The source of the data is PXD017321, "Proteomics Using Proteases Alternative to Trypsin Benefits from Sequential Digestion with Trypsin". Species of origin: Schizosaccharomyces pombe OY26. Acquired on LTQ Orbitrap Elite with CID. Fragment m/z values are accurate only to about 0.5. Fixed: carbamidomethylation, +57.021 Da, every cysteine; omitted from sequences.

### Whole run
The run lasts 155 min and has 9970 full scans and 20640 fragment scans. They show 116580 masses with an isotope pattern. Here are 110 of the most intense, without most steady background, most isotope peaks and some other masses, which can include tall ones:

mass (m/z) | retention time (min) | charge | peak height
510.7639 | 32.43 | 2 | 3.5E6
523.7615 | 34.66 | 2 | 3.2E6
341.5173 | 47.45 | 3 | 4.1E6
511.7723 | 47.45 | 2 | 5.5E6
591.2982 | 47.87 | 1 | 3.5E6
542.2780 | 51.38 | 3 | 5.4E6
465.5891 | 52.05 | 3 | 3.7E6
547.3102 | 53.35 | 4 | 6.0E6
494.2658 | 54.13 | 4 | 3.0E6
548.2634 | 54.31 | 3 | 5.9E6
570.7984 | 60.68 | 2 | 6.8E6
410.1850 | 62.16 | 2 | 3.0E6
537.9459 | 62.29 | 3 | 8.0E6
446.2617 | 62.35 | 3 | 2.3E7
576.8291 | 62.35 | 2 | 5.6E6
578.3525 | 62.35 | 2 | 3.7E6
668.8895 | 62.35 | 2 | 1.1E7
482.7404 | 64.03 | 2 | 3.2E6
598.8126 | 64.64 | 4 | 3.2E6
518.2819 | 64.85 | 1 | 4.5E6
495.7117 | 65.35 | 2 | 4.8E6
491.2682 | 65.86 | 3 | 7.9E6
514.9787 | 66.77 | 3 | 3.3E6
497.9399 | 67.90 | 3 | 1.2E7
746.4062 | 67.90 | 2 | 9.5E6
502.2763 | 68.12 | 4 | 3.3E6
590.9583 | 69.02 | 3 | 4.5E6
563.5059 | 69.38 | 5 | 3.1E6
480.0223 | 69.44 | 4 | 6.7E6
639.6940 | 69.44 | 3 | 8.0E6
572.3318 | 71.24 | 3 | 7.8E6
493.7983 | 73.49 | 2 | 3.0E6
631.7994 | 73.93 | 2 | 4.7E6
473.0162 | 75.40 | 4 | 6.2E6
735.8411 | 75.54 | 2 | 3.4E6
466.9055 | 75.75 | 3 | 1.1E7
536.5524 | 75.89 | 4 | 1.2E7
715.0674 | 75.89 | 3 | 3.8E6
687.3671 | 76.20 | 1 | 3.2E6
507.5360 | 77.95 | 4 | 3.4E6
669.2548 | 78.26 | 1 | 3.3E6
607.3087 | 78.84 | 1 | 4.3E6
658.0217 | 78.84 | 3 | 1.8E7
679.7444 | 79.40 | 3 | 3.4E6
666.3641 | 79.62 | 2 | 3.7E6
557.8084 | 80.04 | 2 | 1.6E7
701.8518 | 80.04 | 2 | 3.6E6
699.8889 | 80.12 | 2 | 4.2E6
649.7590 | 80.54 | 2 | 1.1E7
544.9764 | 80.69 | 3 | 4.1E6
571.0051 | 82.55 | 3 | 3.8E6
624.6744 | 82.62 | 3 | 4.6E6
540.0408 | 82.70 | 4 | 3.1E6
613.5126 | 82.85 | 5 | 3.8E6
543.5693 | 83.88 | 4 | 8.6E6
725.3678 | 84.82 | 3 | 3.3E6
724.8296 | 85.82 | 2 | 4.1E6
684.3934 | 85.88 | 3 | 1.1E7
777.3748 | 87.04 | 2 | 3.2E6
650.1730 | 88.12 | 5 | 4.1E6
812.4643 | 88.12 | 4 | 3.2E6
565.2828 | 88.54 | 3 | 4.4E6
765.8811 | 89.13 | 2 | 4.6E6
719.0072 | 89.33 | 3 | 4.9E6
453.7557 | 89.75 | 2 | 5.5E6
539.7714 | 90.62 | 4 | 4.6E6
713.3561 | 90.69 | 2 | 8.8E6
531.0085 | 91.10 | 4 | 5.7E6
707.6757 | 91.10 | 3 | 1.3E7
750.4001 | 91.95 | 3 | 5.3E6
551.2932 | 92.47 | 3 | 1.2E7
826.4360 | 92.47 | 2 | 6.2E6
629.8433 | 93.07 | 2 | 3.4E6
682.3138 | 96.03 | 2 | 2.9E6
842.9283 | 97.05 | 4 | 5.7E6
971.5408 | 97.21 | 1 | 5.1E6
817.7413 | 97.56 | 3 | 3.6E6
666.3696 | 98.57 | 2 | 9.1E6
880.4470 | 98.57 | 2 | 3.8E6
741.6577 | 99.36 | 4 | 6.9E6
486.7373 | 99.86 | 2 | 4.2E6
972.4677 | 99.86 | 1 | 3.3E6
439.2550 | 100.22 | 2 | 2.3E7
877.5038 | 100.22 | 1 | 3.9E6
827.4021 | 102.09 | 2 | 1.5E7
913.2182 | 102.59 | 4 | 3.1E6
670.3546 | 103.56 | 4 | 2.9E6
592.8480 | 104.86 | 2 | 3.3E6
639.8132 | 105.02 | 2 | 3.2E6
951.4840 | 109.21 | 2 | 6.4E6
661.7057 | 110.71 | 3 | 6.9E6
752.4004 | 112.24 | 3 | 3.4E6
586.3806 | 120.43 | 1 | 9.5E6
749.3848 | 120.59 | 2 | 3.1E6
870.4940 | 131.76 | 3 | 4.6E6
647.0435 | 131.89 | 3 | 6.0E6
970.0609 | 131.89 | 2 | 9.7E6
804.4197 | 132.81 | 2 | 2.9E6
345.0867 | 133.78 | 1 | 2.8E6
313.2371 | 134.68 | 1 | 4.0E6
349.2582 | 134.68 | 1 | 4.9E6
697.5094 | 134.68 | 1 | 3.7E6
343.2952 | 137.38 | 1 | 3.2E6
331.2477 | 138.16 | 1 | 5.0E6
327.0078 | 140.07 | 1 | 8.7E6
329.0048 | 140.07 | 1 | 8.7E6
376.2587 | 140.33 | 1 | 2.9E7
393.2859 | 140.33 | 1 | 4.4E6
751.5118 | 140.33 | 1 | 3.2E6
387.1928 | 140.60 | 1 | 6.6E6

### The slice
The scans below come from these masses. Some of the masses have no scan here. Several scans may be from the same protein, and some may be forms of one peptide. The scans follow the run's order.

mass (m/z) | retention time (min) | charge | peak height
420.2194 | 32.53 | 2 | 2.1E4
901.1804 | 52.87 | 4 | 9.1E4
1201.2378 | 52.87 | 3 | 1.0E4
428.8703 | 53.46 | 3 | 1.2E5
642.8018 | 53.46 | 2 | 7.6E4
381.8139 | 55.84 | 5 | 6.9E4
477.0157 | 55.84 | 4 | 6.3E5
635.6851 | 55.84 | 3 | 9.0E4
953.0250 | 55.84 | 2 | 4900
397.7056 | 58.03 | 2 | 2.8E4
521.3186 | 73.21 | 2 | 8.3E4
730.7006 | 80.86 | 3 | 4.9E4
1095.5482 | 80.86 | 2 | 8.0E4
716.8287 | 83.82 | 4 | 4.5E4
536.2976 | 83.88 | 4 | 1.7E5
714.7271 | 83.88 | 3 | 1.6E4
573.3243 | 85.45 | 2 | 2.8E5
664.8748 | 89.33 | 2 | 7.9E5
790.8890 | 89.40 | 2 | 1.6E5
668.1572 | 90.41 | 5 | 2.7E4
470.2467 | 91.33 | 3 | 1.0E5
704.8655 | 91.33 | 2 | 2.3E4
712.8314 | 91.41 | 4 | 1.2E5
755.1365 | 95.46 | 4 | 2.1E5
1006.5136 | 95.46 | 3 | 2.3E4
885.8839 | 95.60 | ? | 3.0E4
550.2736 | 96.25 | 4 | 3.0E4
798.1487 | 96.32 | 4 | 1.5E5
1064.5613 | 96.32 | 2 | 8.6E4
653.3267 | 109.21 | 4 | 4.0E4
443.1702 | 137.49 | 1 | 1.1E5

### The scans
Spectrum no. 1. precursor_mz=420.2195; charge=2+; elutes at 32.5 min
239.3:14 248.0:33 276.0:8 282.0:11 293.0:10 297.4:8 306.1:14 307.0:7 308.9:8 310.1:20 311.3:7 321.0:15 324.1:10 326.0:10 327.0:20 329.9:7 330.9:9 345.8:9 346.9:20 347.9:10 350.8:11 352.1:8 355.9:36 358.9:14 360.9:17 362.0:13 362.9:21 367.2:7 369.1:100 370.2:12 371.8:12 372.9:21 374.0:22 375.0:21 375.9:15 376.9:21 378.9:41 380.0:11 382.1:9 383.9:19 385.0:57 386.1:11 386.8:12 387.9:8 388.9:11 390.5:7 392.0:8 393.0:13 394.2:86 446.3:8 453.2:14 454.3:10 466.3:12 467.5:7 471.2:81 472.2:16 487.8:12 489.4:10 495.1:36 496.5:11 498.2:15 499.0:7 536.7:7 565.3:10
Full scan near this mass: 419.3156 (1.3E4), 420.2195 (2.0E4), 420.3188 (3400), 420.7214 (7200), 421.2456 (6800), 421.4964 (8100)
Matched peaks: nothing assigned
Shortlist: not identified

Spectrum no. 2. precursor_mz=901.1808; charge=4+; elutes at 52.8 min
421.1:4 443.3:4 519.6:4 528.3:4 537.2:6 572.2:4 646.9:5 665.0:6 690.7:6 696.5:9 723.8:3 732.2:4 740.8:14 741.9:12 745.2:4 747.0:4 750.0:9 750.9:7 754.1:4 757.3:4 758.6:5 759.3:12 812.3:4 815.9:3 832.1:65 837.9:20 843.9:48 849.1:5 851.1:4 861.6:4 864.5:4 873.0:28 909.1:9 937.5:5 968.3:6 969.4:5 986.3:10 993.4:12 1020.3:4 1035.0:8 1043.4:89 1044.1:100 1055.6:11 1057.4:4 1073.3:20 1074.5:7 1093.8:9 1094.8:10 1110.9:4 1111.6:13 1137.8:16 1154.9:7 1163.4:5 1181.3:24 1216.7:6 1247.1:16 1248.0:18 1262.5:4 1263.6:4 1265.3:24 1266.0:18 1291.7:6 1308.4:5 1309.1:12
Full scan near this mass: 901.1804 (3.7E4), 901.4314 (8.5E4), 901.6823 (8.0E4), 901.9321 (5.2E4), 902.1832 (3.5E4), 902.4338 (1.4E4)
Matched peaks: b11++ 537.2, y13++ 696.5, b7 757.3, y25+++ 843.9, y26+++ 873.0, y17++ 909.1, b10 986.3, y9 993.4, y20++ 1043.4, b11 1073.3, y21++ 1093.8, y22++ 1137.8, y23++ 1181.3, y24++ 1216.7, y12 1262.5, y12 13C 1263.6, y25++ 1265.3, y26++ 1309.1
Shortlist: {"DAKNQAEGTASPASSTPTAPAEKEPTAPTTESKTTE": "90%"}

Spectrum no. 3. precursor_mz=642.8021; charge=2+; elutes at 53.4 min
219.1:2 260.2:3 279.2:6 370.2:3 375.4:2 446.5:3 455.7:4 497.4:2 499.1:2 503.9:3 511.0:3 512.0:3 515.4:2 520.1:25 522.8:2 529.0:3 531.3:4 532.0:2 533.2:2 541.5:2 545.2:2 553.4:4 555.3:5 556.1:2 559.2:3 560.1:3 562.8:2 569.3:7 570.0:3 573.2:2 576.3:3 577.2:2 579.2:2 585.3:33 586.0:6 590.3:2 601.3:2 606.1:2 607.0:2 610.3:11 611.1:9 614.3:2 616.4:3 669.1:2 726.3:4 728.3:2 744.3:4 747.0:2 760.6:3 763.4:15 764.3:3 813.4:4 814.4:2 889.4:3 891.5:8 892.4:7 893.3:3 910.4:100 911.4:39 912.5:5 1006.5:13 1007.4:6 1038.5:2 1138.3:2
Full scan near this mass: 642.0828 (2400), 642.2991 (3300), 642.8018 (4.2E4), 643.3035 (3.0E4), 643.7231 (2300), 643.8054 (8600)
Matched peaks: y2 279.2, y8++ 455.7, y9++ 520.1, b5 559.2, y10++ 585.3, b6 616.4, b7 744.3, y7 813.4, y7 13C 814.4, b8-H2O 889.4, y8 910.4, y8 13C 911.4, b9 1006.5, b9 13C 1007.4, y9 1038.5
Shortlist: {"DMKPSGKYVME": "99%"}

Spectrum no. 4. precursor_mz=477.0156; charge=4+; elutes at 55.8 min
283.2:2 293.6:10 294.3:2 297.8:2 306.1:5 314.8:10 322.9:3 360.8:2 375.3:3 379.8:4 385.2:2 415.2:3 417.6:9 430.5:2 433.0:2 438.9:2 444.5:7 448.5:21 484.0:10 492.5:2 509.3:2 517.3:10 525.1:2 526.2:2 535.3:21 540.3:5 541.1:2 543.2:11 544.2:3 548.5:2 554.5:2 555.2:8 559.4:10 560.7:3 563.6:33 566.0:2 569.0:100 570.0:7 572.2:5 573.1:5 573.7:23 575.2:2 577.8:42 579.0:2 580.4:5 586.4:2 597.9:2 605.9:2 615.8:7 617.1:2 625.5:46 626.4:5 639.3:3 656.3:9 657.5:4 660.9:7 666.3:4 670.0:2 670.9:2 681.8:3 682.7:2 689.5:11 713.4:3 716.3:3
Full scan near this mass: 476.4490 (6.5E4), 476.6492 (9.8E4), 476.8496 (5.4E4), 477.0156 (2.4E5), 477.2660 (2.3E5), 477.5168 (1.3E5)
Matched peaks: y5++ 293.6, b4 415.2, y11+++ 417.6, y8++ 484.0, b5 543.2, b5 13C 544.2, y10++ 569.0, y5 586.4, y11++ 625.5, b6 656.3, b6 13C 657.5
Shortlist: {"DGKNQLLGIHNEARRLA": "99%"}

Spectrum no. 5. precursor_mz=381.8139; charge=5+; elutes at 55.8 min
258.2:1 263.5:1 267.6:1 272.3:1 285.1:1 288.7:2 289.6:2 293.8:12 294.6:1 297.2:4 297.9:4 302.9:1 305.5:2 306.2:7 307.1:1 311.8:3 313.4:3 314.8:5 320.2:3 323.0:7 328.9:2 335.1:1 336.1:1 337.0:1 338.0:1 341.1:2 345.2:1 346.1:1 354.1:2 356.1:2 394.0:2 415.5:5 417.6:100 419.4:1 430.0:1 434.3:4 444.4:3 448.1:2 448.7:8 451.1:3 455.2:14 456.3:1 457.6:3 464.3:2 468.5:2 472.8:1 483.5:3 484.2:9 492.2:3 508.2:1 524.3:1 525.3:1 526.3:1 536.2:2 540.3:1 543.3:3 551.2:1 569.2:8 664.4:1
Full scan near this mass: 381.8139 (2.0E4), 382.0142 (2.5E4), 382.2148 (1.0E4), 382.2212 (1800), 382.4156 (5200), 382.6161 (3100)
Same neutral mass as scan 4, in a different charge state and at about the same time. Recurring here: scan 4's b5, y5++, y8++ and y11+++.
Matched peaks: y5++ 293.8, y11+++ 417.6, y12+++ 455.2, y8++ 484.2, b5 543.3
Shortlist: {"DGKNQLLGIHNEARRLA": "99%"}

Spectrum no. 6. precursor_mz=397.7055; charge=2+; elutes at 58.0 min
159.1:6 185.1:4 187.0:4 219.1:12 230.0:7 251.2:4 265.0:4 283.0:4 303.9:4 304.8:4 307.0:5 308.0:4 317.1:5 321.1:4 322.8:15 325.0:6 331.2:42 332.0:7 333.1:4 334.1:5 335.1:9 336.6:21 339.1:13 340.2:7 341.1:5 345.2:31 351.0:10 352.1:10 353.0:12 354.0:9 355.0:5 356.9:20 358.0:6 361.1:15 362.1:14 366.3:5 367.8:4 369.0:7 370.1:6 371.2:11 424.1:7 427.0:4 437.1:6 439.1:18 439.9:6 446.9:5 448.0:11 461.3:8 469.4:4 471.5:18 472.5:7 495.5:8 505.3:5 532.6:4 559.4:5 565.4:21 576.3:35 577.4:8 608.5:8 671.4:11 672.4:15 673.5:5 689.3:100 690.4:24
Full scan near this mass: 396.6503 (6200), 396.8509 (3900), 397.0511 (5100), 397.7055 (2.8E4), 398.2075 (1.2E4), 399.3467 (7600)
Matched peaks: y2 219.1, b2 230.0, y6-H2O++ 331.2, b6++ 345.2, b4 505.3, y5 565.4, b5 576.3, b5 13C 577.4, b6-H2O 671.4, b6-NH3 672.4, b6-NH3 13C 673.5, b6 689.3, b6 13C 690.4
Shortlist: {"DNKFAIS": "99%"}

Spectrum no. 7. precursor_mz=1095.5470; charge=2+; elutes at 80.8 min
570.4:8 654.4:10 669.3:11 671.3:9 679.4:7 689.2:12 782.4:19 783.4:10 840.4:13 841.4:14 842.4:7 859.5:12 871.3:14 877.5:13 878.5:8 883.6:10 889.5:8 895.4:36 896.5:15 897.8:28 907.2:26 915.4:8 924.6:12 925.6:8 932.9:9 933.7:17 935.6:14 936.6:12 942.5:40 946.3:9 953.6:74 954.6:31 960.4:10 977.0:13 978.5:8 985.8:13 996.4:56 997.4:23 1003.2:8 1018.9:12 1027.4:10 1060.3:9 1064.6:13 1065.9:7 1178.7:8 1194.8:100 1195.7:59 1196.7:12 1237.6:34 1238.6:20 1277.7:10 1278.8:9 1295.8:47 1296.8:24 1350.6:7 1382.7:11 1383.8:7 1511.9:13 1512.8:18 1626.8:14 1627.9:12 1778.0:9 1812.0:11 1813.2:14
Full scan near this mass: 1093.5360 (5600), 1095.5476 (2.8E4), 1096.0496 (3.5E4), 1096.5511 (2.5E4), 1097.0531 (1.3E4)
Matched peaks: a6 570.4, y8 679.4, b8 840.4, y10-H2O 877.5, y10-H2O 13C 878.5, y18++ 889.5, y10 895.4, y10 13C 896.5, b9-H2O 935.6, y19++ 946.3, b9 953.6, b9 13C 954.6, y11-H2O 978.5, y11 996.4, y11 13C 997.4, b10-NH3 1064.6, b11 1194.8, b11 13C 1195.7, y13 1237.6, y13 13C 1238.6, b12-H2O 1277.7, b12 1295.8, b12 13C 1296.8, y14 1350.6, b13 1382.7, b13 13C 1383.8, b14 1511.9, b15 1626.8, b15 13C 1627.9, y18 1778.0, b18 1812.0, b18 13C 1813.2
Shortlist: {"DALLGQNKIQITSEDGGAASTT": "99%"}

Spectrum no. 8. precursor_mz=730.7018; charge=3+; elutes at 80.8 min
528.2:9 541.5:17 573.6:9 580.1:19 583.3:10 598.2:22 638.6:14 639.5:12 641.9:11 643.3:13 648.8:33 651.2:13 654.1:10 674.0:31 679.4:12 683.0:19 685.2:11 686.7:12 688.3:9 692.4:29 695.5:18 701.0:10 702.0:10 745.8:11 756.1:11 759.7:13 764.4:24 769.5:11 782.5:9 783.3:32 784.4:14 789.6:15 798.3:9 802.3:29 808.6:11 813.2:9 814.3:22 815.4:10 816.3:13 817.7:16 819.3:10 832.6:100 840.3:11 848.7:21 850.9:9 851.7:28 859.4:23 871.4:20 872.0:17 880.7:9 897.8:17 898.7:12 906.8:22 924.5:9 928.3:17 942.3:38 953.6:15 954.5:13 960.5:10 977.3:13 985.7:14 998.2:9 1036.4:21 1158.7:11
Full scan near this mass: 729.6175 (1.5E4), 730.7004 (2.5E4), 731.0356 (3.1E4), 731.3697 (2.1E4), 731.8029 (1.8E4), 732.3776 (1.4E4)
The same neutral mass as scan 7, in a different charge state and at about the same time. The peaks in common include that scan's b8, b9 and y8.
Matched peaks: b10++ 541.5, b6 or b11++ 598.2, b12++ 648.8, y8 679.4, b8 840.3, b18++ 906.8, b19++ 942.3, b9 953.6, b20++ 985.7
Shortlist: {"DALLGQNKIQITSEDGGAASTT": "99%"}

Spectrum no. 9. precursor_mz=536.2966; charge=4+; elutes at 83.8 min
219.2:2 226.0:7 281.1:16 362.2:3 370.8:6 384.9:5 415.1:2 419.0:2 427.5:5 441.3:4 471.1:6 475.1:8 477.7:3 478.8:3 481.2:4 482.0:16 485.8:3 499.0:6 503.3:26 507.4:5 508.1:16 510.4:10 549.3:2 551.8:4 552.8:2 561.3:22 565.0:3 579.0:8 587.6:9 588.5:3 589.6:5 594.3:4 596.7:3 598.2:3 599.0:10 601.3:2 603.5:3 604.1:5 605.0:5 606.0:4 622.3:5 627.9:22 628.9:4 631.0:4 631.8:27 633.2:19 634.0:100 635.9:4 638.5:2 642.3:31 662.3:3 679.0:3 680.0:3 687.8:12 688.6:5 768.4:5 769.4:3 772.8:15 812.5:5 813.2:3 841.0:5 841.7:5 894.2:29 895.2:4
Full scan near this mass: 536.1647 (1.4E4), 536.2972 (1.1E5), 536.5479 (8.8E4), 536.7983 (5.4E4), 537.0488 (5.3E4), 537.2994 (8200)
Matched peaks: y2 219.2, y10++ 587.6, y11++ 631.8, y17+++ 634.0, b17+++ 642.3, y12++ 687.8, b7 768.4, b7 13C 769.4, b16++ 894.2
Shortlist: {"DKPRSAIISELLSRGYHLS": "99%"}

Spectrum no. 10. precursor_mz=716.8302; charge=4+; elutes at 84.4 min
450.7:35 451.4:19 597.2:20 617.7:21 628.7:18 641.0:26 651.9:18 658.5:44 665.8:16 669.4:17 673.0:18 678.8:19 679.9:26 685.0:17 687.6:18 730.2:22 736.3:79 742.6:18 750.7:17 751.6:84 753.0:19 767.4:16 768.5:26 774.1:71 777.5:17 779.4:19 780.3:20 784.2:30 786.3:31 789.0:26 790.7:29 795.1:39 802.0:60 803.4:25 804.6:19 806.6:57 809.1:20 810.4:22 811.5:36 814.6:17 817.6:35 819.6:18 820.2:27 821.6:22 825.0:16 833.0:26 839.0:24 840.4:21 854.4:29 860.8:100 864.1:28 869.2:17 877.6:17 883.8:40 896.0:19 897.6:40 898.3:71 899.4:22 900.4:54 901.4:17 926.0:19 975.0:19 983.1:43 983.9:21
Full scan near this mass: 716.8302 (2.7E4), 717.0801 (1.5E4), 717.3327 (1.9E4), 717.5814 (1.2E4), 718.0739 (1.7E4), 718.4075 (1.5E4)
Matched peaks: b12++ 658.5, b13++ 751.6, y6 803.4, b14++ 833.0, b15++ 897.6, y7 900.4, y7 13C 901.4, b17++ 983.1
Shortlist: {"DMKKPQVGIASCWYEGNPCNM(+15.99)HLL": "90%"}

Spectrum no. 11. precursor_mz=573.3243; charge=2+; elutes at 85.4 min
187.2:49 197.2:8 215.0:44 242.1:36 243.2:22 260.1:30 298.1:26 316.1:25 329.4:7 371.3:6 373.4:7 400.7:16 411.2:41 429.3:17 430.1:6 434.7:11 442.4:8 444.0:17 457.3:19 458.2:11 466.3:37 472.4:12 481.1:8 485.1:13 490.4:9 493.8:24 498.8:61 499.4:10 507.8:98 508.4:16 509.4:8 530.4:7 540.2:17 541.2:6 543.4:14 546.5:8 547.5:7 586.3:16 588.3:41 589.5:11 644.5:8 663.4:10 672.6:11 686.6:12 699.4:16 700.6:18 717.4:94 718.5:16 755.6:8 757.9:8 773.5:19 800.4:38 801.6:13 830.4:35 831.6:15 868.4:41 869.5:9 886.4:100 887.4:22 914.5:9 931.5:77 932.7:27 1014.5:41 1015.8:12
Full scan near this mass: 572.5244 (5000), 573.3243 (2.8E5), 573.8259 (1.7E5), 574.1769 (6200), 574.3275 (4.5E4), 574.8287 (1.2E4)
Matched peaks: b2-H2O 197.2, b2 215.0, y2-H2O 242.1, y2 260.1, b3-H2O 298.1, b3 316.1, b4-H2O 411.2, b4 429.3, y4-H2O 442.4, y8++ 466.3, b9++ 507.8, a5 530.4, b5-H2O 540.2, y5 588.3, y5 13C 589.5, y6-H2O 699.4, y6 717.4, y6 13C 718.5, b7 773.5, y7 830.4, y7 13C 831.6, b8-H2O 868.4, b8-H2O 13C 869.5, b8 886.4, b8 13C 887.4, y8-NH3 914.5, y8 931.5, b9 1014.5
Shortlist: {"DVTLEKSIQL": "99%"}

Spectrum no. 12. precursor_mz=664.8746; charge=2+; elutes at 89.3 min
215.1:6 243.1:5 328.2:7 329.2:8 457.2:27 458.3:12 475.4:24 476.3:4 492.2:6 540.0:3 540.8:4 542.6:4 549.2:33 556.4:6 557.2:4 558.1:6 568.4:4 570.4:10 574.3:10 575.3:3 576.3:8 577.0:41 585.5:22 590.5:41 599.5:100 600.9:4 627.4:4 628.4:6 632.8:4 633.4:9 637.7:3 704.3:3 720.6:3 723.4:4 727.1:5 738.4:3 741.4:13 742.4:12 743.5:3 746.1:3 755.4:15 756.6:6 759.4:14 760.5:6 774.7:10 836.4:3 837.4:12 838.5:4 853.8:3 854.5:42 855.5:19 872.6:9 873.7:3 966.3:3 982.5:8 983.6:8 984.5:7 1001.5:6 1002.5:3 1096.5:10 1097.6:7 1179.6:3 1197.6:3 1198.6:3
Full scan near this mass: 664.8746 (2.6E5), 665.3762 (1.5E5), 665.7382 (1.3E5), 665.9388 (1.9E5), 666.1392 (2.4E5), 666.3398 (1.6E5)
Matched peaks: b2 215.1, b3 328.2, y3-H2O 329.2, b4 457.2, y4 475.4, y4 13C 476.3, b10++ or y10-H2O++ 549.2, y5-H2O 556.4, b5 570.4, y5 574.3, y5 13C 575.3, b11-H2O++ 590.5, b11++ 599.5, y6-H2O 627.4, y6-NH3 628.4, b7-NH3 738.4, y7-H2O 741.4, b7 755.4, y7 759.4, y7 13C 760.5, b8-H2O 836.4, b8-NH3 837.4, b8-NH3 13C 838.5, b8 854.5, y8 872.6, y8 13C 873.7, b9 982.5, y9 1001.5, y9 13C 1002.5, b10 1096.5, b11-H2O 1179.6, b11 1197.6, b11 13C 1198.6
Shortlist: {"DVIEINAVKNTL": "99%"}

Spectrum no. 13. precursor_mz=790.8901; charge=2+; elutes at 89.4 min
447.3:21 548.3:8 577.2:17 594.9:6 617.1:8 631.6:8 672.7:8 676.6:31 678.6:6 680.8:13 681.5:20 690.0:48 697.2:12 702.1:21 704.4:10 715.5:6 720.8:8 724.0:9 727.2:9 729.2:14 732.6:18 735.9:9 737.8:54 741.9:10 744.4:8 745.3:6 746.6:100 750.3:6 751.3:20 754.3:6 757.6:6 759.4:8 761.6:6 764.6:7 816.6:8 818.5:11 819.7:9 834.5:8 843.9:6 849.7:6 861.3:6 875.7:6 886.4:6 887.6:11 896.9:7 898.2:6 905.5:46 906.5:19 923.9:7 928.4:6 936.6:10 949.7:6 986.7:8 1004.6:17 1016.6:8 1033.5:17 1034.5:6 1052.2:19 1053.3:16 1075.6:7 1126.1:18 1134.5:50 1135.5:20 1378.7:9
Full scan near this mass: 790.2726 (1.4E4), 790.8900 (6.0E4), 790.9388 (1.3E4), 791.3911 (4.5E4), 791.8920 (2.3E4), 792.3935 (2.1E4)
Matched peaks: y4 447.3, y5 548.3, b5 577.2, b12++ 690.0, y6 704.4, b13++ 746.6, y7 818.5, y8 905.5, y8 13C 906.5, y9-H2O 986.7, y9 1004.6, b9-NH3 1016.6, b9 1033.5, b9 13C 1034.5, y10 1075.6, b10 1134.5, b10 13C 1135.5, b12 1378.7
Shortlist: {"DDFQAVSNRTPFIA": "99%"}

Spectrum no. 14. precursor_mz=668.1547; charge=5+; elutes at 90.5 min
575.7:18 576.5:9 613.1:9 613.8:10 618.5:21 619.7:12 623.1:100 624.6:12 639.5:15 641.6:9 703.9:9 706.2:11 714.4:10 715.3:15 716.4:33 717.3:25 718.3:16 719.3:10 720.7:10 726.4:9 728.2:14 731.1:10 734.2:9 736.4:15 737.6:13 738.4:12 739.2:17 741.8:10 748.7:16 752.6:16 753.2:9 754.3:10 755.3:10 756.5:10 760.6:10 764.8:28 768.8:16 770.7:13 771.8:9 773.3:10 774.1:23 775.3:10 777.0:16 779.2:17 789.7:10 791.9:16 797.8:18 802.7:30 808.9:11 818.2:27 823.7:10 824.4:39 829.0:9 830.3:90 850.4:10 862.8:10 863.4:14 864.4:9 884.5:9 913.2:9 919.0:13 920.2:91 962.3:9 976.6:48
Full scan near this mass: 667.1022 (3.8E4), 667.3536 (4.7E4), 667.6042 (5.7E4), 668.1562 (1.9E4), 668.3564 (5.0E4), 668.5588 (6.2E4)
Matched peaks: nothing assigned
Shortlist: unassigned

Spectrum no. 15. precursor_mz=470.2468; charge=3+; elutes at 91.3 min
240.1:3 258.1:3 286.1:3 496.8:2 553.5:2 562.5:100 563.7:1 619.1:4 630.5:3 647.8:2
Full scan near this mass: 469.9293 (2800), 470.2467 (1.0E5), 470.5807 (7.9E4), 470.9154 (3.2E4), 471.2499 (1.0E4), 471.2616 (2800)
Matched peaks: a3 258.1, b3 286.1, y9-H2O++ 553.5, y9++ 562.5, b11-H2O++ 630.5
Shortlist: {"DGIPHVEMRLEL": "90%"}

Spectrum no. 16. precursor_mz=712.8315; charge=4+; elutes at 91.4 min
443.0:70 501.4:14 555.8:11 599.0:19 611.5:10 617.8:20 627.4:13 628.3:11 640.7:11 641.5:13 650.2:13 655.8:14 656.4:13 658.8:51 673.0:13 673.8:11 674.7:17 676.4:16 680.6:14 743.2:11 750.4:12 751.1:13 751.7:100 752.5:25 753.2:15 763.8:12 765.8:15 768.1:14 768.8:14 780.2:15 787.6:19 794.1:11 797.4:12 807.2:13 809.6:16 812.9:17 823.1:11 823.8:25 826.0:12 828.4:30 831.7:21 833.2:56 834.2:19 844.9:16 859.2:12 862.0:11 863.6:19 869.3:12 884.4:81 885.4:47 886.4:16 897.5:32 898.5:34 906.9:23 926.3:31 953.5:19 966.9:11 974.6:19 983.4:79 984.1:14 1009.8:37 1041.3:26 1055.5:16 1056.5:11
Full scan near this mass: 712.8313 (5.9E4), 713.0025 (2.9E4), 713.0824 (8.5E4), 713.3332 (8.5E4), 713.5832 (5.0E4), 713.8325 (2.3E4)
Against scan 10, the neutral mass is about 15.99 Da lighter. The peaks in common include that scan's b12++, b13++, b14++ and b15++. Moved by the same mass: scan 10's y6 to 787.6.
Matched peaks: b8++ or y7++ 443.0, y5 627.4, b12++ 658.8, b13++ 751.7, y6 787.6, b14++ 833.2, y7 or b8 884.4, b15++ 897.5, b16++ or y15++ 926.3, y16++ or b17++ 983.4, y9 1055.5, y9 13C 1056.5
Shortlist: {"DMKKPQVGIASCWYEGNPCNMHLL": "90%"}

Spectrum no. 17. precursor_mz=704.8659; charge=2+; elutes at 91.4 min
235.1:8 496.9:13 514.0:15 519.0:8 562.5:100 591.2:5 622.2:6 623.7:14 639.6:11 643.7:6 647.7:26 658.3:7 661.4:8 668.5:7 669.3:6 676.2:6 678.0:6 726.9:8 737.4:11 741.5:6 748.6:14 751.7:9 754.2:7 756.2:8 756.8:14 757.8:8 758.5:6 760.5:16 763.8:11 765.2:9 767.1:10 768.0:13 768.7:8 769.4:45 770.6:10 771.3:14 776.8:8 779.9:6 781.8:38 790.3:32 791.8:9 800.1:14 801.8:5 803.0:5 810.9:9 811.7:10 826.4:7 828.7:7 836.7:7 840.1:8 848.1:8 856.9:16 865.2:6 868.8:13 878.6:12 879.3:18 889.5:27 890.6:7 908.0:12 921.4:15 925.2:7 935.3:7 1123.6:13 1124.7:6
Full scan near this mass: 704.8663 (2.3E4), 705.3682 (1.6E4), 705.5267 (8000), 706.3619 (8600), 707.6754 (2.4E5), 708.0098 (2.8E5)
Matched peaks: y8++ 514.0, y9++ 562.5, y11++ 647.7, y5 661.4, b7 748.6, y6 790.3, b8 879.3, y7 889.5, y7 13C 890.6, y9 1123.6, y9 13C 1124.7
Shortlist: {"DGIPHVEMRLEL": "99%"}

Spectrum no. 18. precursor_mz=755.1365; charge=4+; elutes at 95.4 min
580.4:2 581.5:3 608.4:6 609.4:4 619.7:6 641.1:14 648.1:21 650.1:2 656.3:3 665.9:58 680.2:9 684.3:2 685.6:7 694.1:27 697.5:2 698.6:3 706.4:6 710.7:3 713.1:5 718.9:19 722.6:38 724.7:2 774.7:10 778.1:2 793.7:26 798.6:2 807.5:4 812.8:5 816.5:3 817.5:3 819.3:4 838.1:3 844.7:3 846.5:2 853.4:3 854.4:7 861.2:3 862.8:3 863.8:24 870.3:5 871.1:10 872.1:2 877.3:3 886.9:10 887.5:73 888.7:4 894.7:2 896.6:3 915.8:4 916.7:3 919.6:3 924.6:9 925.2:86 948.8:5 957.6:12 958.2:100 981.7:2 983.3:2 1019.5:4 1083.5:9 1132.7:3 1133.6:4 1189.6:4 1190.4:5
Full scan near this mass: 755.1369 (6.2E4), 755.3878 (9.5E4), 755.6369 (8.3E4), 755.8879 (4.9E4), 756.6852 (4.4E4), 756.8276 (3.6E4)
Matched peaks: y7 697.5, b21+++ 722.6, b23+++ 774.7, b24+++ 793.7, y9 853.4, b26+++ 863.8, b27+++ 887.5, b28+++ 925.2, b10 or b29+++ 958.2, y10 981.7, b21++ 1083.5
Shortlist: {"DGRFSGGSHGFLIGHVDPEAQVGGPIALVQ": "99%"}

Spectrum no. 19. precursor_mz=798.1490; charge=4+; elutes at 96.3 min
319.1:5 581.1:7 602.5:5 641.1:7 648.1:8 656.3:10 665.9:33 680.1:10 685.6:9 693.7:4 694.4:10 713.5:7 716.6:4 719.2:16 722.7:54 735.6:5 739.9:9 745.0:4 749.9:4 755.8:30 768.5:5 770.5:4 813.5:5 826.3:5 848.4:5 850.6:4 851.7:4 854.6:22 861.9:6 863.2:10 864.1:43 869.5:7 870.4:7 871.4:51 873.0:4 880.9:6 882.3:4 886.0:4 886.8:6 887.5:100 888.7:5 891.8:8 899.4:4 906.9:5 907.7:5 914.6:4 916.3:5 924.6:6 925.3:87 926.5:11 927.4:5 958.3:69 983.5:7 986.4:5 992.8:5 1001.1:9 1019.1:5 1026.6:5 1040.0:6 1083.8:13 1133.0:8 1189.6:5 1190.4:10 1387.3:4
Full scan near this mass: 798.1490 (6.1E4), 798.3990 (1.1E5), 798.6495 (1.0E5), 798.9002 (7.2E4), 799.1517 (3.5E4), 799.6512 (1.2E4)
Compared with scan 18, this peptide measures about 172.05 Da heavier. Recurring here: that scan's b21+++, b27+++ and b28+++. Moved by the same mass: that scan's y7 to 869.5 (y9 here).
Matched peaks: y3 319.1, b19+++ 656.3, b20+++ 680.1, b21+++ 722.7, b22+++ 755.8, y9 869.5, b27+++ 887.5, b28+++ 925.3, b10 958.3, b19++ 983.5, y20++ 986.4, b20++ 1019.1, b22++ 1133.0, b24++ 1189.6
Shortlist: {"DGRFSGGSHGFLIGHVDPEAQVGGPIALVQDG": "90%"}

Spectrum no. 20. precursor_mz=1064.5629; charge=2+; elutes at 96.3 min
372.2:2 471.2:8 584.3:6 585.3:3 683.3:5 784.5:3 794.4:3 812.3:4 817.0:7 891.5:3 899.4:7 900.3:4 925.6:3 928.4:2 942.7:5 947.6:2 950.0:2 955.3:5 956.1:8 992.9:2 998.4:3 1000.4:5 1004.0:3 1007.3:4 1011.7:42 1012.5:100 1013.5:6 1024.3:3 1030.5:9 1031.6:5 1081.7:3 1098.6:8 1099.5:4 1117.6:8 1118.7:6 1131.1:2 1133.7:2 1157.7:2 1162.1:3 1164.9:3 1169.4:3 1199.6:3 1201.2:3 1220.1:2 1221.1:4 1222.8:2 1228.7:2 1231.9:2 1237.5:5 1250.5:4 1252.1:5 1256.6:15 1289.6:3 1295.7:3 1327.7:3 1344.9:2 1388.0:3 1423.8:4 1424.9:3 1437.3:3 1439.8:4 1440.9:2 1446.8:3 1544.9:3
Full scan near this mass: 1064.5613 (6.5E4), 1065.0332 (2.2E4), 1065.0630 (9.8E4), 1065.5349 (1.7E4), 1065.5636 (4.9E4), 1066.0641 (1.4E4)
Matched peaks: b3 372.2, b4 471.2, b5 584.3, b5 13C 585.3, b6 683.3, b7 784.5, b9 1011.7, b18++ or y9-H2O 1012.5, y9 1030.5, y9 13C 1031.6, b10 1098.6, y10 1117.6, y10 13C 1118.7, y12-NH3 1327.7, b13 1423.8, b13 13C 1424.9, y14 1544.9
Shortlist: {"(+42.01)-SNQVIVTNISPEVTEKQIS": "99%"}

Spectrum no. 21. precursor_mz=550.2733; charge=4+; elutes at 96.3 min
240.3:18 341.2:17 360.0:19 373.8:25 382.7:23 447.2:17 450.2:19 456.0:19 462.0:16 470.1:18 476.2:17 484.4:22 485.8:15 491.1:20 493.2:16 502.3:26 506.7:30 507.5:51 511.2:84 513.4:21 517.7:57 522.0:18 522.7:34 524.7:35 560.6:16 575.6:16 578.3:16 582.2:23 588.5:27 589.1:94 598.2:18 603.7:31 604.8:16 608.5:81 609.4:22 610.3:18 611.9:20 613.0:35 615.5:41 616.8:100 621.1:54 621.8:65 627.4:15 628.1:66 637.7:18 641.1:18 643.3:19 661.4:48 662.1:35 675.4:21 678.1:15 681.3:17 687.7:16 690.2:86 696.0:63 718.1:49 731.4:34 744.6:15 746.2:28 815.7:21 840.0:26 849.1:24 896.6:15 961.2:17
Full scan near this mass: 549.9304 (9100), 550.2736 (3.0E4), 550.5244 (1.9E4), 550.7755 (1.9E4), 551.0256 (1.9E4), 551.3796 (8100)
Matched peaks: nothing assigned
Shortlist: no peptide assigned

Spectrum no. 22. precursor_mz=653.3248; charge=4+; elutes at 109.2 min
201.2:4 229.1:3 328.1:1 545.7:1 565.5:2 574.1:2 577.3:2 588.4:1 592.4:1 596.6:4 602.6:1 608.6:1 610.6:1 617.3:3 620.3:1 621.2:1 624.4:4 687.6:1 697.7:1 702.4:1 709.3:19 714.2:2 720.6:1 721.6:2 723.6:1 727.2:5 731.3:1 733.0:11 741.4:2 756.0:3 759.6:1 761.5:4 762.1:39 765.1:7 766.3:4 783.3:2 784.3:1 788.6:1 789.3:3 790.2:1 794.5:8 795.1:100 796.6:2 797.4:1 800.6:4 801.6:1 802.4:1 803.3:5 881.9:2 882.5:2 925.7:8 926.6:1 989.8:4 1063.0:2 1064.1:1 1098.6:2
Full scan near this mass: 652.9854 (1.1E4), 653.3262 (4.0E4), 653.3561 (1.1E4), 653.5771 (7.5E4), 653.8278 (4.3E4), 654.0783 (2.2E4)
Matched peaks: a2 201.2, b2 229.1, y10++ 577.3, y18+++ 709.3, y19+++ 733.0, b7 761.5, y20+++ 762.1, y21+++ 795.1, y14++ 800.6, y15++ 881.9, y16++ 925.7, y17++ 989.8
Shortlist: {"DIVSAFQSYGEFITGKIDEPTRH": "90%"}

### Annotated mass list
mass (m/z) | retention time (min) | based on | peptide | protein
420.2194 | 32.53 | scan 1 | no label | -
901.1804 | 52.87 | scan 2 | DAKNQAEGTASPASSTPTAPAEKEPTAPTTESKTTE | vip1
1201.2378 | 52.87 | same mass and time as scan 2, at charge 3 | DAKNQAEGTASPASSTPTAPAEKEPTAPTTESKTTE | vip1
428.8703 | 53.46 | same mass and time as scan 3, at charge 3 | DMKPSGKYVME | SPAC17G8.06c
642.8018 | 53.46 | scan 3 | DMKPSGKYVME | SPAC17G8.06c
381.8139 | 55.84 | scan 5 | DGKNQLLGIHNEARRLA | vip1
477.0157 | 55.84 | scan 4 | DGKNQLLGIHNEARRLA | vip1
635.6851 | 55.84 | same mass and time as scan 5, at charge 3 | DGKNQLLGIHNEARRLA | vip1
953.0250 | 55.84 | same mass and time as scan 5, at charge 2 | DGKNQLLGIHNEARRLA | vip1
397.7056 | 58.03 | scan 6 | DNKFAIS | vip1
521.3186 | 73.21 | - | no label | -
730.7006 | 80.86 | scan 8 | DALLGQNKIQITSEDGGAASTT | vip1
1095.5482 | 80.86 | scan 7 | DALLGQNKIQITSEDGGAASTT | vip1
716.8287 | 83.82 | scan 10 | DMKKPQVGIASCWYEGNPCNM(+15.99)HLL | SPAC17G8.06c
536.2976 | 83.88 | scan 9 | DKPRSAIISELLSRGYHLS | vip1
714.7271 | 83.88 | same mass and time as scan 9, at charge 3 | DKPRSAIISELLSRGYHLS | vip1
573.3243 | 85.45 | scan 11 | DVTLEKSIQL | vip1
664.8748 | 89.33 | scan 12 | DVIEINAVKNTL | SPAC17G8.06c
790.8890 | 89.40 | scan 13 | DDFQAVSNRTPFIA | SPAC17G8.06c
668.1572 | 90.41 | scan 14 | no label | -
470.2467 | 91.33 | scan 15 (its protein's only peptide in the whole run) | DGIPHVEMRLEL | SPAC11D3.02c (rests on one peptide)
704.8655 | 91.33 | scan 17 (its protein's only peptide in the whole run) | DGIPHVEMRLEL | SPAC11D3.02c (rests on one peptide)
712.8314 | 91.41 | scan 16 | DMKKPQVGIASCWYEGNPCNMHLL | SPAC17G8.06c
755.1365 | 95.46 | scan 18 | DGRFSGGSHGFLIGHVDPEAQVGGPIALVQ | SPAC17G8.06c
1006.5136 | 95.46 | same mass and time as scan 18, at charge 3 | DGRFSGGSHGFLIGHVDPEAQVGGPIALVQ | SPAC17G8.06c
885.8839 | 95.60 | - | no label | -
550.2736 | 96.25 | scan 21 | no label | -
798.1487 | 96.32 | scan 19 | DGRFSGGSHGFLIGHVDPEAQVGGPIALVQDG | SPAC17G8.06c
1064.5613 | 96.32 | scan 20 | (+42.01)-SNQVIVTNISPEVTEKQIS | vip1
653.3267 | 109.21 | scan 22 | DIVSAFQSYGEFITGKIDEPTRH | SPAC17G8.06c
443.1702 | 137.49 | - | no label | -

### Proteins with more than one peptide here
- Scans 2, 4, 5, 6, 7, 8, 9, 11 and 20: 7 peptides of Protein vip1 (vip1, P87216). These scans cover residues 2-20, 61-82, 97-125, 163-169 and 205-257 of its 257 residues.
- Scans 3, 10, 12, 13, 16, 18, 19 and 22: 7 peptides of Dihydroxy-acid dehydratase, mitochondrial (SPAC17G8.06c, Q10318). These scans cover residues 66-89, 197-219, 329-353 and 507-550 of its 598 residues.